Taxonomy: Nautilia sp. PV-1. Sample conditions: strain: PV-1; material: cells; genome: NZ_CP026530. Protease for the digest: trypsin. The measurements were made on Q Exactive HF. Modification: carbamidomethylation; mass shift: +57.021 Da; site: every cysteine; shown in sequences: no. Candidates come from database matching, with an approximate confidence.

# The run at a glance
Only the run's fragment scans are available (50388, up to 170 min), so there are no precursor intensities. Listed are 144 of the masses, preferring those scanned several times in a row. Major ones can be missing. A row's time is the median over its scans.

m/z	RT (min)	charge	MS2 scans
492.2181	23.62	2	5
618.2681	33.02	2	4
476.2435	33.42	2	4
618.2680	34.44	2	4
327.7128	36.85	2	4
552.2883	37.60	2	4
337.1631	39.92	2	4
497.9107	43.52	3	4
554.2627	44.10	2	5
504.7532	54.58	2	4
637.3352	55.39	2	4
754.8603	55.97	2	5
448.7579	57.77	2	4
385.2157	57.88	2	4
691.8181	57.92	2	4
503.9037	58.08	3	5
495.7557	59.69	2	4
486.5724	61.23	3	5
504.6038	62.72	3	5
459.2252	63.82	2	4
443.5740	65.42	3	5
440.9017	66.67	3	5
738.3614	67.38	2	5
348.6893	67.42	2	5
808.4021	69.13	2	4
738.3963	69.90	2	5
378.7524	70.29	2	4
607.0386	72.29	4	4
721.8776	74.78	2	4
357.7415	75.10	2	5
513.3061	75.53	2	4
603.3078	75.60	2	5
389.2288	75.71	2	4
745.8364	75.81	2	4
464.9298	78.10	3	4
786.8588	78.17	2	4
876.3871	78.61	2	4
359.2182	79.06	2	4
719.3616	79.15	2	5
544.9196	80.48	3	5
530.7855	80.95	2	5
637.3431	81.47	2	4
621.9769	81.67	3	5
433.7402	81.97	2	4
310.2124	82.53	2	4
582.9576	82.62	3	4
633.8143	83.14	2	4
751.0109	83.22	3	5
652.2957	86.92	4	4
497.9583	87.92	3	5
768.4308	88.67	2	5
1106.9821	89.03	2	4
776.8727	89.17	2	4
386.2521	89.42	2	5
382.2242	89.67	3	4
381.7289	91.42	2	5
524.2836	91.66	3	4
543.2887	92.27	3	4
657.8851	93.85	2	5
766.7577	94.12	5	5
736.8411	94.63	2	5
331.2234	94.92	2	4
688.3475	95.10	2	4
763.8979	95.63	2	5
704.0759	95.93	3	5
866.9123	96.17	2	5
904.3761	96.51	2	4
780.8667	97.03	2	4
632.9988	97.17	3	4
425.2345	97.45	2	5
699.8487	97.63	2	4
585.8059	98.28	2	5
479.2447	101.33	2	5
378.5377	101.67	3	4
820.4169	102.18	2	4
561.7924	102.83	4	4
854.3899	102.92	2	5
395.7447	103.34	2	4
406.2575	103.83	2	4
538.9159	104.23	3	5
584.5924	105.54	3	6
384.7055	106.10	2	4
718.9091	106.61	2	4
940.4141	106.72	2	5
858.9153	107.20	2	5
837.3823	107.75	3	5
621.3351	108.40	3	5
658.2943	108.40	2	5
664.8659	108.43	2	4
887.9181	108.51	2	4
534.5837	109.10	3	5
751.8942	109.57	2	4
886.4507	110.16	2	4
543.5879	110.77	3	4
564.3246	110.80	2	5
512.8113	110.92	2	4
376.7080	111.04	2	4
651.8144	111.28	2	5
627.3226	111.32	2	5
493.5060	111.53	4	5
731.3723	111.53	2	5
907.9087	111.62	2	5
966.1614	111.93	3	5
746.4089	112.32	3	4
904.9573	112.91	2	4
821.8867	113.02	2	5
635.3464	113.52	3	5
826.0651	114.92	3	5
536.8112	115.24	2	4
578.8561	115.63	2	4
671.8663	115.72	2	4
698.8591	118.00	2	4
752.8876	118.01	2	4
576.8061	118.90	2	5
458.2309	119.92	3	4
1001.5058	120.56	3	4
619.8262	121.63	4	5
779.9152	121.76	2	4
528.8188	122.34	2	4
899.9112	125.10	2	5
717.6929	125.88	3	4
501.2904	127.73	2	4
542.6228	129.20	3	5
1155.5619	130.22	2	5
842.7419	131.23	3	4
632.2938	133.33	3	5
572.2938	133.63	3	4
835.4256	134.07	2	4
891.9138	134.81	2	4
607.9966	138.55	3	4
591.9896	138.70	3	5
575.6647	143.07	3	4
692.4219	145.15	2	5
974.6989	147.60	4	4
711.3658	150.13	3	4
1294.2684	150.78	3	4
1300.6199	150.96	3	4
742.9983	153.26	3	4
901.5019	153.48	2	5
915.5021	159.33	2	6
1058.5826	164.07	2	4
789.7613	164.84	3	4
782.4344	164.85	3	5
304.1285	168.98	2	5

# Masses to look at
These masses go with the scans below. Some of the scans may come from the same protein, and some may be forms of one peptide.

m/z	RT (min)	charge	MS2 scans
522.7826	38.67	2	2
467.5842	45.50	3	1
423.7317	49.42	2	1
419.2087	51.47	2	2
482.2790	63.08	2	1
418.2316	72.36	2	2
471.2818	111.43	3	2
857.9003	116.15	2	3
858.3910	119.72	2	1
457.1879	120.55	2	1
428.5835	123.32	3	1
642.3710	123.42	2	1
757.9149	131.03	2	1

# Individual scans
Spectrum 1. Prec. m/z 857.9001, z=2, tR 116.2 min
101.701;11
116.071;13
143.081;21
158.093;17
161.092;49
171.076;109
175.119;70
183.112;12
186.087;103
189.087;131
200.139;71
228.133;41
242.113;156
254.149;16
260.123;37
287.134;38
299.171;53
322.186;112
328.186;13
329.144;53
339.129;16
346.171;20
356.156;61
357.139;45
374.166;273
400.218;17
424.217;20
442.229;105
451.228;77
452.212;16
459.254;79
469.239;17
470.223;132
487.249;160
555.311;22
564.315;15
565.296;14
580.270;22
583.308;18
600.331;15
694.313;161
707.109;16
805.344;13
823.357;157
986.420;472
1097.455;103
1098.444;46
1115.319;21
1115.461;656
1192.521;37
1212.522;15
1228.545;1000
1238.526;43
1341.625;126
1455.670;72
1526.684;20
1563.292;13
Fragment matches: 175.119: y1 +R; 322.186: y2 +F; 451.228: y3 +E; 580.270: y4 +E; 694.313: y5 +N; 823.357: y6 +E; 986.420: y7 +Y; 1115.461: y8 +E; 1228.545: y9 +L; 1341.625: y10 +I; 1455.670: y11 +N; 189.087: b2 +ST; 260.123: b3 +A; 374.166: b4 +N; 487.249: b5 +I; 600.331: b6 +L; 158.093: y1-NH3; 805.344: y6-H2O; 1097.455: y8-H2O; 1098.444: y8-NH3; 171.076: b2-H2O; 242.113: b3-H2O; 356.156: b4-H2O; 357.139: b4-NH3; 469.239: b5-H2O; 470.223: b5-NH3; 583.308: b6-NH3; 161.092: a2; 346.171: a4; 459.254: a5; 186.087: int AN; 200.139: int NI-CO; 228.133: int NI; 287.134: int TAN; 299.171: int ANI; 400.218: int TANI
Likeliest peptide: STANILEYENEEFR
Chance of being right: 99%
Protein: Biotin carboxyl carrier protein of acetyl-CoA carboxylase (accB, B9L791, Nautilia profundicola)

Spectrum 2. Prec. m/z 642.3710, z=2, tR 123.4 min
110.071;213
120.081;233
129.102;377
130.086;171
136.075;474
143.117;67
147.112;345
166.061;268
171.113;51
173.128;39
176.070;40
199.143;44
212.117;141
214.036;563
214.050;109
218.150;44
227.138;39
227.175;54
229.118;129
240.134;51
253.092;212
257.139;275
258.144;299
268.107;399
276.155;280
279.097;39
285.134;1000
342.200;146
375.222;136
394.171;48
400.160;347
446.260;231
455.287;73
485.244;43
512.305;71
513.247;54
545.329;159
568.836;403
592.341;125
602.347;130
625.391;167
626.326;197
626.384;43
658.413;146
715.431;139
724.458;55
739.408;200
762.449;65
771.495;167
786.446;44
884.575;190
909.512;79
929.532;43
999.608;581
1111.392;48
Fragment matches: 147.112: y1 +K; 276.155: y2 +E; 375.222: y3 +V; 446.260: y4 +A; 545.329: y5 +V; 658.413: y6 +L; 771.495: y7 +L; 884.575: y8 +L; 999.608: y9 +D; 568.836: y10²⁺ +H; 285.134: b2 +FH; 400.160: b3 +D; 513.247: b4 +L; 626.326: b5 +L; 739.408: b6 +L; 909.512: b8 +VA; 129.102: y1-H2O; 130.086: y1-NH3; 258.144: y2-H2O; 257.139: a2; 143.117: int VA-CO; 171.113: int VA; 227.175: int LL; 229.118: int DL; 253.092: int HD; 342.200: int DLL; 455.287: int DLLL; 110.071: immonium H; 120.081: immonium F
Likeliest peptide: FHDLLLVAVEK
Chance of being right: 99%
Protein: DUF1931 family protein (NAMH_0106, B9L7D5, Nautilia profundicola)

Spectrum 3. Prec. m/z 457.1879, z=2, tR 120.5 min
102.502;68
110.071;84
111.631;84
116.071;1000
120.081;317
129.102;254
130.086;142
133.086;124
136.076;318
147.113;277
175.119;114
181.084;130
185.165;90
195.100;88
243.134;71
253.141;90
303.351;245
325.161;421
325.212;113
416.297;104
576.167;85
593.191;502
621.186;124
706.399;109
Fragment matches: nothing assigned
Likeliest peptide: unassigned

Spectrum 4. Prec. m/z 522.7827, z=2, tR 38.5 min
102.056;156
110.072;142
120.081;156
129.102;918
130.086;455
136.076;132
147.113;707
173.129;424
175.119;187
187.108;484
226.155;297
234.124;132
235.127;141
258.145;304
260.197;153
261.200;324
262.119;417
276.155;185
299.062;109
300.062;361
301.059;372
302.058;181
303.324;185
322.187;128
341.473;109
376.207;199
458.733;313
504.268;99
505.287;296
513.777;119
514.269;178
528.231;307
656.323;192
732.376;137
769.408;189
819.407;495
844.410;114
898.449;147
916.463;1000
Fragment matches: 147.113: y1 +K; 276.155: y2 +E; 504.268: y4 +DI; 732.376: y6 +VE; 819.407: y7 +S; 916.463: y8 +P; 458.733: y8²⁺; 226.155: b2 +KP; 656.323: b6; 769.408: b7 +I; 898.449: b8 +E; 129.102: y1-H2O; 130.086: y1-NH3; 258.145: y2-H2O; 376.207: b7-H2O²⁺; 513.777: prec-H2O²⁺; 514.269: prec-NH3²⁺; 187.108: int SV; 528.231: int PSVED; 102.056: immonium E
Likeliest peptide: KPSVEDIEK
Chance of being right: 99%
Protein: DUF1931 family protein (NAMH_0106, B9L7D5, Nautilia profundicola)

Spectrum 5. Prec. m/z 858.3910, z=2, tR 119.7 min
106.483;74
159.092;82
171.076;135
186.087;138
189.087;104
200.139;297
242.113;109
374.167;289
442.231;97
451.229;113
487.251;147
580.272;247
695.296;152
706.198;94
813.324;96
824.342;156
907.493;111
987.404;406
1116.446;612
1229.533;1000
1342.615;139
Relative to scan 1, the neutral mass is about 0.98 Da heavier. Recurring here: that scan's b2, b4, b5, y3 and y4. Moved by the same mass: scan 1's y5 to 695.296, y6 to 824.342, y7 to 987.404, y8 to 1116.446, y9 to 1229.533.
Fragment matches: 451.229: y3 +EFR; 580.272: y4 +E; 695.296: y5 +N[+0.9840]; 824.342: y6 +E; 987.404: y7 +Y; 1116.446: y8 +E; 1229.533: y9 +L; 1342.615: y10 +I; 189.087: b2 +ST; 374.167: b4 +AN; 487.251: b5 +I; 171.076: b2-H2O; 242.113: b3-H2O; 186.087: int AN
Likeliest peptide: STANILEYEN[+0.9840]EEFR
Chance of being right: 99%
Protein: Biotin carboxyl carrier protein of acetyl-CoA carboxylase (accB, B9L791, Nautilia profundicola)

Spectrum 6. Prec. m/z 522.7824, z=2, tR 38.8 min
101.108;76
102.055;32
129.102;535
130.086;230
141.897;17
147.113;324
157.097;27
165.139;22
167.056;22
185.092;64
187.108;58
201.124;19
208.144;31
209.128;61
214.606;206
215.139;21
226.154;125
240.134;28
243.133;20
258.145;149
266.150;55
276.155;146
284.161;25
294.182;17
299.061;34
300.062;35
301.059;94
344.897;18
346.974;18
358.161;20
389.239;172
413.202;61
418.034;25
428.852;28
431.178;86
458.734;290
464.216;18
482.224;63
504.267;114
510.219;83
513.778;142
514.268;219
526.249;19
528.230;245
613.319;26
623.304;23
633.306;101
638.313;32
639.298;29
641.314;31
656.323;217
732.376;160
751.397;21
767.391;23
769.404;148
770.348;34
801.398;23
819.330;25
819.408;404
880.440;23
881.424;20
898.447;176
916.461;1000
Same precursor as scan 4 and at about the same time. Recurring here: scan 4's b8, y1, y2, y4, y6, y7, y8 and y8²⁺.
Fragment matches: 147.113: y1 +K; 276.155: y2 +E; 389.239: y3 +I; 504.267: y4 +D; 633.306: y5 +E; 732.376: y6 +V; 819.408: y7 +S; 916.461: y8 +P; 458.734: y8²⁺; 226.154: b2 +KP; 656.323: b6; 769.404: b7 +I; 898.447: b8 +E; 129.102: y1-H2O; 130.086: y1-NH3; 258.145: y2-H2O; 801.398: y7-H2O; 208.144: b2-H2O; 209.128: b2-NH3; 638.313: b6-H2O; 639.298: b6-NH3; 751.397: b7-H2O; 880.440: b8-H2O; 881.424: b8-NH3; 101.108: a1; 513.778: prec-H2O²⁺; 514.268: prec-NH3²⁺; 157.097: int PS-CO; 185.092: int PS; 187.108: int SV; 215.139: int IE-CO; 243.133: int IE; 266.150: int PSV-H2O; 284.161: int PSV; 358.161: int EDI; 413.202: int PSVE; 431.178: int SVED; 528.230: int PSVED; 641.314: int PSVEDI; 102.055: immonium E
Likeliest peptide: KPSVEDIEK
Chance of being right: 99%
Protein: DUF1931 family protein (NAMH_0106, B9L7D5, Nautilia profundicola)

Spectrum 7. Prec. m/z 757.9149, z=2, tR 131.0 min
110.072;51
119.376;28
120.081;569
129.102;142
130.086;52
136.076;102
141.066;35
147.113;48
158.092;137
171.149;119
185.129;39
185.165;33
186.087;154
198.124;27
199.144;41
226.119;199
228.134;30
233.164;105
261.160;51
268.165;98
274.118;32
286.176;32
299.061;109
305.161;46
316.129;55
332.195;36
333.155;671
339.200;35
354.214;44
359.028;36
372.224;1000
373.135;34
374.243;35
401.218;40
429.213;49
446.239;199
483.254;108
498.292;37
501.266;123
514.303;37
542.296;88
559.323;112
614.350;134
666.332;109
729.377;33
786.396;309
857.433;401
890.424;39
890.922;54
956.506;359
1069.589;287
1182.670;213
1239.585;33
Fragment matches: nothing assigned
Likeliest peptide: no confident match

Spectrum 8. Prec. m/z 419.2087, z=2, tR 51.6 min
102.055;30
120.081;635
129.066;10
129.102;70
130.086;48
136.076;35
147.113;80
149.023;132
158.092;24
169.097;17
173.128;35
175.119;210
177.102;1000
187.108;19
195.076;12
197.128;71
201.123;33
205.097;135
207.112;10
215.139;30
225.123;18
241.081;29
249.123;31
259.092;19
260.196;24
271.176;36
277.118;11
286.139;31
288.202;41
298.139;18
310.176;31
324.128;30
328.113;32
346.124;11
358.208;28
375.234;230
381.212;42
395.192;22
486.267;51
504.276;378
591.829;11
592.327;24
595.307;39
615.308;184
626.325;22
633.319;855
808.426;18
Fragment matches: 175.119: y1 +R; 288.202: y2 +I; 375.234: y3 +S; 504.276: y4 +E; 633.319: y5 +E; 205.097: b2 +GF; 158.092: y1-NH3; 271.176: y2-NH3; 358.208: y3-NH3; 486.267: y4-H2O; 615.308: y5-H2O; 177.102: a2; 173.128: int SI-CO; 201.123: int SI; 241.081: int EE-H2O; 249.123: int FE-CO; 259.092: int EE; 277.118: int FE; 328.113: int EES-H2O; 346.124: int EES; 102.055: immonium E; 120.081: immonium F
Likeliest peptide: GFEESIR
Chance of being right: 99%
Protein: DUF1931 family protein (NAMH_0106, B9L7D5, Nautilia profundicola)

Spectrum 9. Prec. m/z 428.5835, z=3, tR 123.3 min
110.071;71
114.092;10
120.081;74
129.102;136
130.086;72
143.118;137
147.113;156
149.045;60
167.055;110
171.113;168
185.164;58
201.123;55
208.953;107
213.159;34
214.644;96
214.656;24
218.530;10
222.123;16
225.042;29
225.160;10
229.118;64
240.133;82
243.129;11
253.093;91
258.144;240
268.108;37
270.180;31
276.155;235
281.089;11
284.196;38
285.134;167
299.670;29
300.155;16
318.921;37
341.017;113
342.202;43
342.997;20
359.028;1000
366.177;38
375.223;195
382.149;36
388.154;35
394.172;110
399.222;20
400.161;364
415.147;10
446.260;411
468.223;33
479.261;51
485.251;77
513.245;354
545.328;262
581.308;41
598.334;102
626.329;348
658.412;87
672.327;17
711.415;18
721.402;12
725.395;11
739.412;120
Same neutral mass as scan 2, in a different charge state and at about the same time. The peaks in common include scan 2's b5, b6, y1, y2, y3, y4, y5 and y6.
Fragment matches: 147.113: y1 +K; 276.155: y2 +E; 375.223: y3 +V; 446.260: y4 +A; 545.328: y5 +V; 658.412: y6 +L; 285.134: b2 +FH; 400.161: b3 +D; 513.245: b4 +L; 626.329: b5 +L; 739.412: b6 +L; 129.102: y1-H2O; 130.086: y1-NH3; 258.144: y2-H2O; 382.149: b3-H2O; 721.402: b6-H2O; 485.251: a4; 598.334: a5; 711.415: a6; 143.118: int VA-CO; 171.113: int VA; 185.164: int LV-CO; 201.123: int DL-CO; 213.159: int LV; 229.118: int DL; 253.093: int HD; 270.180: int VAV; 284.196: int LVA; 300.155: int AVE; 342.202: int DLL; 366.177: int HDL; 399.222: int VAVE; 479.261: int HDLL; 110.071: immonium H; 120.081: immonium F
Likeliest peptide: FHDLLLVAVEK
Chance of being right: 99%
Protein: DUF1931 family protein (NAMH_0106, B9L7D5, Nautilia profundicola)

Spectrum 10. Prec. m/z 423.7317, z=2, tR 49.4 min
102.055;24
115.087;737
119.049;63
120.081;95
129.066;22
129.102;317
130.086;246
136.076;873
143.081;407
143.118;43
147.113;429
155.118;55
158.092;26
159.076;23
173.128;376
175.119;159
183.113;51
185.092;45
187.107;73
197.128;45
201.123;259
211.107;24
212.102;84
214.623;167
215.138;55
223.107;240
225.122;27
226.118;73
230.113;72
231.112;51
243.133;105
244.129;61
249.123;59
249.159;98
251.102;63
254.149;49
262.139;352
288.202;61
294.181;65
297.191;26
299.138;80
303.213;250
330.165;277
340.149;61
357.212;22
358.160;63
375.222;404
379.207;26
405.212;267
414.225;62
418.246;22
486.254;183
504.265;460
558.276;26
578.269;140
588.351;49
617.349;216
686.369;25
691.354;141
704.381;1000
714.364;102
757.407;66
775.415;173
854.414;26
Fragment matches: 147.113: y1 +K; 262.139: y2 +D; 375.222: y3 +L; 504.265: y4 +E; 617.349: y5 +L; 704.381: y6 +S; 775.415: y7 +A; 143.081: b2 +AA; 230.113: b3 +S; 129.102: y1-H2O; 130.086: y1-NH3; 244.129: y2-H2O; 357.212: y3-H2O; 486.254: y4-H2O; 686.369: y6-H2O; 757.407: y7-H2O; 379.207: y7-H2O²⁺; 212.102: b3-H2O; 115.087: a2; 159.076: int AS; 173.128: int SL-CO; 183.113: int SL-H2O; 201.123: int SL; 215.138: int LE-CO; 225.122: int LE-H2O; 243.133: int LE; 330.165: int SLE; 340.149: int ELD-H2O; 358.160: int ELD; 102.055: immonium E
Likeliest peptide: AASLELDK
Chance of being right: 99%
Protein: DUF1931 family protein (NAMH_0106, B9L7D5, Nautilia profundicola)

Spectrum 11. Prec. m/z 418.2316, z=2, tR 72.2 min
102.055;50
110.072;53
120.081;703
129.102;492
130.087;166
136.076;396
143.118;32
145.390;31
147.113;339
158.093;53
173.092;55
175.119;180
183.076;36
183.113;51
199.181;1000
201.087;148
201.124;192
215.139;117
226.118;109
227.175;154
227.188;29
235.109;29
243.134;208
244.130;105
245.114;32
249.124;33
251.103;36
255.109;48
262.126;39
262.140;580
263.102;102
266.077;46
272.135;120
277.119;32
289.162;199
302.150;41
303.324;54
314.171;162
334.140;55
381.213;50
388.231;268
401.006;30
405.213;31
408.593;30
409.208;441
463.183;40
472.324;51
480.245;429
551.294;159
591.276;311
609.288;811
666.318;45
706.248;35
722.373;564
Fragment matches: 147.113: y1 +K; 262.140: y2 +D; 409.208: y3 +F; 480.245: y4 +A; 609.288: y5 +E; 722.373: y6 +L; 227.175: b2 +LL; 129.102: y1-H2O; 130.087: y1-NH3; 244.130: y2-H2O; 245.114: y2-NH3; 591.276: y5-H2O; 199.181: a2; 173.092: int EA-CO; 183.076: int EA-H2O; 201.087: int EA; 215.139: int LE-CO; 235.109: int FD-CO; 243.134: int LE; 263.102: int FD; 314.171: int LEA; 334.140: int AFD; 463.183: int EAFD; 102.055: immonium E; 120.081: immonium F
Likeliest peptide: LLEAFDK
Chance of being right: 99%
Protein: Biotin carboxyl carrier protein of acetyl-CoA carboxylase (accB, B9L791, Nautilia profundicola)

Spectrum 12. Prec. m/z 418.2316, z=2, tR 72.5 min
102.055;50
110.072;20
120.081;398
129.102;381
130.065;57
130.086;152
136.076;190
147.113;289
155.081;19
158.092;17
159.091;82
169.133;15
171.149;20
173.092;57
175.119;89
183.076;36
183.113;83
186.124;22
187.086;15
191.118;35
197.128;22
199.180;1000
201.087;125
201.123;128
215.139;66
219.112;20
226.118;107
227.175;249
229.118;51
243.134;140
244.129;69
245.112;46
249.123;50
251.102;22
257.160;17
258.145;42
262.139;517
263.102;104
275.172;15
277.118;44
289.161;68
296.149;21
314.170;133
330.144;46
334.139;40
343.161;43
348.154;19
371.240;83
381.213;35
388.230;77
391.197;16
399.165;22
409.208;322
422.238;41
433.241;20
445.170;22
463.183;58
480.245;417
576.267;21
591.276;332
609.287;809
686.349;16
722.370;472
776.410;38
The same precursor as scan 11 and at about the same time. Shared peaks include scan 11's b2, y1, y2, y3, y4, y5 and y6.
Fragment matches: 147.113: y1 +K; 262.139: y2 +D; 409.208: y3 +F; 480.245: y4 +A; 609.287: y5 +E; 722.370: y6 +L; 227.175: b2 +LL; 129.102: y1-H2O; 130.086: y1-NH3; 244.129: y2-H2O; 245.112: y2-NH3; 391.197: y3-H2O; 591.276: y5-H2O; 199.180: a2; 173.092: int EA-CO; 183.076: int EA-H2O; 191.118: int AF-CO; 201.087: int EA; 215.139: int LE-CO; 219.112: int AF; 243.134: int LE; 263.102: int FD; 314.170: int LEA; 330.144: int EAF-H2O; 334.139: int AFD; 348.154: int EAF; 463.183: int EAFD; 102.055: immonium E; 120.081: immonium F
Likeliest peptide: LLEAFDK
Chance of being right: 99%
Protein: Biotin carboxyl carrier protein of acetyl-CoA carboxylase (accB, B9L791, Nautilia profundicola)

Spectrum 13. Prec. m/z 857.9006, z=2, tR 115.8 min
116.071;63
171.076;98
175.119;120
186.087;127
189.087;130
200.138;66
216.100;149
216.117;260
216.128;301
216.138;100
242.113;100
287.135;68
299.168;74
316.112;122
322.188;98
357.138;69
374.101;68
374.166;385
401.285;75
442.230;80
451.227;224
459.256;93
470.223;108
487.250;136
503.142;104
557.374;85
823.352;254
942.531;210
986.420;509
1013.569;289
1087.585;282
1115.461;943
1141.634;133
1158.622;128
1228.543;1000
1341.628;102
Same precursor as scan 1 and at about the same time. Recurring here: scan 1's y1, y2, y3, y6, y7, y8, y9 and y10.
Fragment matches: 175.119: y1 +R; 322.188: y2 +F; 451.227: y3 +E; 823.352: y6 +ENE; 986.420: y7 +Y; 1115.461: y8 +E; 1228.543: y9 +L; 1341.628: y10 +I; 189.087: b2 +ST; 374.166: b4 +AN; 487.250: b5 +I; 171.076: b2-H2O; 242.113: b3-H2O; 357.138: b4-NH3; 470.223: b5-NH3; 459.256: a5; 186.087: int AN; 287.135: int TAN
Likeliest peptide: STANILEYENEEFR
Chance of being right: 99%
Protein: Biotin carboxyl carrier protein of acetyl-CoA carboxylase (accB, B9L791, Nautilia profundicola)

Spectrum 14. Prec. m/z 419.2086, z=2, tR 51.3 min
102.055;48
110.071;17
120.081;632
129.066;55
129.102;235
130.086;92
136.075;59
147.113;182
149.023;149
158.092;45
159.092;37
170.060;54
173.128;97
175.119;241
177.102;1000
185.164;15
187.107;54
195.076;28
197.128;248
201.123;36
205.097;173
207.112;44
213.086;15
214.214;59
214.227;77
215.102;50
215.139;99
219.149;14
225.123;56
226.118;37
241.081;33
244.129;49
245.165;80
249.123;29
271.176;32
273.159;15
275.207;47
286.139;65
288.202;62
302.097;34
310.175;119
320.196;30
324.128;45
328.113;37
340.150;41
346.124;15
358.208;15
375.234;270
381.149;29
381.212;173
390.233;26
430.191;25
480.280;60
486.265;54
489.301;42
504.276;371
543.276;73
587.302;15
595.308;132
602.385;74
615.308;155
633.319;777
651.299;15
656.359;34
The same precursor as scan 8 and at about the same time. The peaks in common include that scan's b2, y1, y2, y3, y4 and y5.
Fragment matches: 175.119: y1 +R; 288.202: y2 +I; 375.234: y3 +S; 504.276: y4 +E; 633.319: y5 +E; 205.097: b2 +GF; 158.092: y1-NH3; 271.176: y2-NH3; 358.208: y3-NH3; 486.265: y4-H2O; 244.129: y4-NH3²⁺; 615.308: y5-H2O; 177.102: a2; 173.128: int SI-CO; 201.123: int SI; 328.113: int EES-H2O; 346.124: int EES; 102.055: immonium E; 120.081: immonium F
Likeliest peptide: GFEESIR
Chance of being right: 95%
Protein: DUF1931 family protein (NAMH_0106, B9L7D5, Nautilia profundicola)

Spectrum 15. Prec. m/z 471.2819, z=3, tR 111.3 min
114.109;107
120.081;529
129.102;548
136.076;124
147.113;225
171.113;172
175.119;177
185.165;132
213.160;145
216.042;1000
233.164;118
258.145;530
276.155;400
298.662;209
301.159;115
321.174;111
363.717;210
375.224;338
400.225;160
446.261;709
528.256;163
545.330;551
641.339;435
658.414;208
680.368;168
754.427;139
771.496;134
Against scan 9, this peptide measures about 128.10 Da heavier. The peaks in common include scan 9's y1, y2, y3, y4, y5 and y6. Shifted by that mass: that scan's b3 to 528.256 (b4 here), b4 to 641.339 (b5 here), b5 to 754.427 (b6 here).
Fragment matches: 147.113: y1 +K; 276.155: y2 +E; 375.224: y3 +V; 446.261: y4 +A; 545.330: y5 +V; 658.414: y6 +L; 771.496: y7 +L; 528.256: b4; 641.339: b5 +L; 321.174: b5²⁺; 754.427: b6 +L; 129.102: y1-H2O; 258.145: y2-H2O; 171.113: int VA; 185.165: int LV-CO; 213.160: int LV; 120.081: immonium F
Likeliest peptide: KFHDLLLVAVEK
Chance of being right: 99%
Protein: DUF1931 family protein (NAMH_0106, B9L7D5, Nautilia profundicola)

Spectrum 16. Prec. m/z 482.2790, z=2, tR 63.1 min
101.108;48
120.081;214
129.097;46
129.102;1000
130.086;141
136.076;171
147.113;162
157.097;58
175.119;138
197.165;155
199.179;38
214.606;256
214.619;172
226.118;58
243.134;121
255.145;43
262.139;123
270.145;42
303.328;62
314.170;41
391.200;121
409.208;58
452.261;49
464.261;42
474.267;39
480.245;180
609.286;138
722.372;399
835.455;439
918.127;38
Relative to scan 11, the neutral mass is about 128.09 Da heavier. Recurring here: scan 11's y1, y2, y3, y4, y5 and y6.
Fragment matches: 147.113: y1 +K; 262.139: y2 +D; 409.208: y3 +F; 480.245: y4 +A; 609.286: y5 +E; 722.372: y6 +L; 835.455: y7 +L; 129.102: y1-H2O; 130.086: y1-NH3; 391.200: y3-H2O; 101.108: a1; 243.134: int LE; 314.170: int LEA; 120.081: immonium F
Likeliest peptide: KLLEAFDK
Chance of being right: 99%
Protein: Biotin carboxyl carrier protein of acetyl-CoA carboxylase (accB, B9L791, Nautilia profundicola)

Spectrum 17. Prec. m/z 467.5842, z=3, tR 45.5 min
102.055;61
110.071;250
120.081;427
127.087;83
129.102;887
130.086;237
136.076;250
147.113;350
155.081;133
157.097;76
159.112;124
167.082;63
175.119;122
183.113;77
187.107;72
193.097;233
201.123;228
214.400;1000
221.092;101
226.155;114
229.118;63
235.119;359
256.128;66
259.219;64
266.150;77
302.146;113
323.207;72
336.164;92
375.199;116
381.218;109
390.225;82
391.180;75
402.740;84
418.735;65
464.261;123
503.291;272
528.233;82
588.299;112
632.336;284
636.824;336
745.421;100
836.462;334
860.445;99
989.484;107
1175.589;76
Compared with scan 4, the neutral mass is about 356.18 Da heavier. The peaks in common include that scan's b2. Moved by the same mass, divided by the ion's charge: scan 4's y1 to 503.291 (y4 here), y2 to 632.336 (y5 here), y4 to 860.445 (y7 here), y7 to 1175.589 (y10 here), y8²⁺ to 636.824 (y11²⁺ here).
Fragment matches: 175.119: y1 +R; 375.199: y3 +AE; 503.291: y4 +K; 632.336: y5 +E; 745.421: y6 +I; 860.445: y7 +D; 989.484: y8 +E; 1175.589: y10 +SV; 588.299: y10²⁺; 636.824: y11²⁺ +P; 226.155: b2 +KP; 157.097: b3²⁺ +S; 528.233: int PSVED; 102.055: immonium E
Likeliest peptide: KPSVEDIEKAER
Chance of being right: 99%
Protein: DUF1931 family protein (NAMH_0106, B9L7D5, Nautilia profundicola)

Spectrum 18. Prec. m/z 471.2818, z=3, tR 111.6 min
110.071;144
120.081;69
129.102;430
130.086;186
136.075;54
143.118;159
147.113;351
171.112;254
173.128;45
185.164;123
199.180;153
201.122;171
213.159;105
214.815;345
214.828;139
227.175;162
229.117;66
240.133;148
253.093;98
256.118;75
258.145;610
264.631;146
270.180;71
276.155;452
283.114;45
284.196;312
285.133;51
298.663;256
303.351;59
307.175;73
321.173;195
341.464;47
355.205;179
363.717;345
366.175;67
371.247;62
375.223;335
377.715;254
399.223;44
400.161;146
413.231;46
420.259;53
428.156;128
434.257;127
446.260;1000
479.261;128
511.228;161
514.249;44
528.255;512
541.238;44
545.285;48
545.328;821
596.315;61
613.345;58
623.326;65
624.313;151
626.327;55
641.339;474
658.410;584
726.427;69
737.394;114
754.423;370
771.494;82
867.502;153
The same precursor as scan 15 and at about the same time. The peaks in common include scan 15's b6, y1, y2, y3, y4, y5, y6 and y7.
Fragment matches: 147.113: y1 +K; 276.155: y2 +E; 375.223: y3 +V; 446.260: y4 +A; 545.328: y5 +V; 658.410: y6 +L; 771.494: y7 +L; 413.231: b3 +KFH; 528.255: b4 +D; 264.631: b4²⁺; 641.339: b5 +L; 321.173: b5²⁺; 754.423: b6 +L; 377.715: b6²⁺; 867.502: b7 +L; 434.257: b7²⁺; 129.102: y1-H2O; 130.086: y1-NH3; 258.145: y2-H2O; 511.228: b4-NH3; 256.118: b4-NH3²⁺; 623.326: b5-H2O; 624.313: b5-NH3; 737.394: b6-NH3; 613.345: a5; 726.427: a6; 143.118: int VA-CO; 171.112: int VA; 185.164: int LV-CO; 199.180: int LL-CO; 201.122: int DL-CO; 213.159: int LV; 227.175: int LL; 229.117: int DL; 253.093: int HD; 270.180: int VAV; 284.196: int LVA; 285.133: int FH; 366.175: int HDL; 399.223: int VAVE; 400.161: int FHD; 479.261: int HDLL; 110.071: immonium H; 120.081: immonium F
Likeliest peptide: KFHDLLLVAVEK
Chance of being right: 99%
Protein: DUF1931 family protein (NAMH_0106, B9L7D5, Nautilia profundicola)

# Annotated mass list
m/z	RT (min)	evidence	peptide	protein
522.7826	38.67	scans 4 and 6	KPSVEDIEK	DUF1931 family protein (B9L7D5)
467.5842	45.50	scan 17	KPSVEDIEKAER	DUF1931 family protein (B9L7D5)
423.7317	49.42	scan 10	AASLELDK	DUF1931 family protein (B9L7D5)
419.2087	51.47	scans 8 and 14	GFEESIR	DUF1931 family protein (B9L7D5)
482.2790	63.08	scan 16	KLLEAFDK	accB
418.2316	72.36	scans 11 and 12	LLEAFDK	accB
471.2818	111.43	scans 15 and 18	KFHDLLLVAVEK	DUF1931 family protein (B9L7D5)
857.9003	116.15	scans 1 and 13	STANILEYENEEFR	accB
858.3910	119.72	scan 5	STANILEYEN[+0.9840]EEFR	accB
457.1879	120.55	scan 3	unknown	-
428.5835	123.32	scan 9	FHDLLLVAVEK	DUF1931 family protein (B9L7D5)
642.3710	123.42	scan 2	FHDLLLVAVEK	DUF1931 family protein (B9L7D5)
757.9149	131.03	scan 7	unknown	-

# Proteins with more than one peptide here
- Scans 1, 5, 11, 12, 13 and 16: 3 peptides of Biotin carboxyl carrier protein of acetyl-CoA carboxylase (accB, B9L791, Nautilia profundicola). These scans cover residues 8-29 of its 151 residues.
- Scans 2, 4, 6, 8, 9, 10, 14, 15, 17 and 18: 6 peptides of DUF1931 family protein (NAMH_0106, B9L7D5, Nautilia profundicola). These scans cover residues 17-24, 37-48, 67-73 and 132-143 of its 149 residues.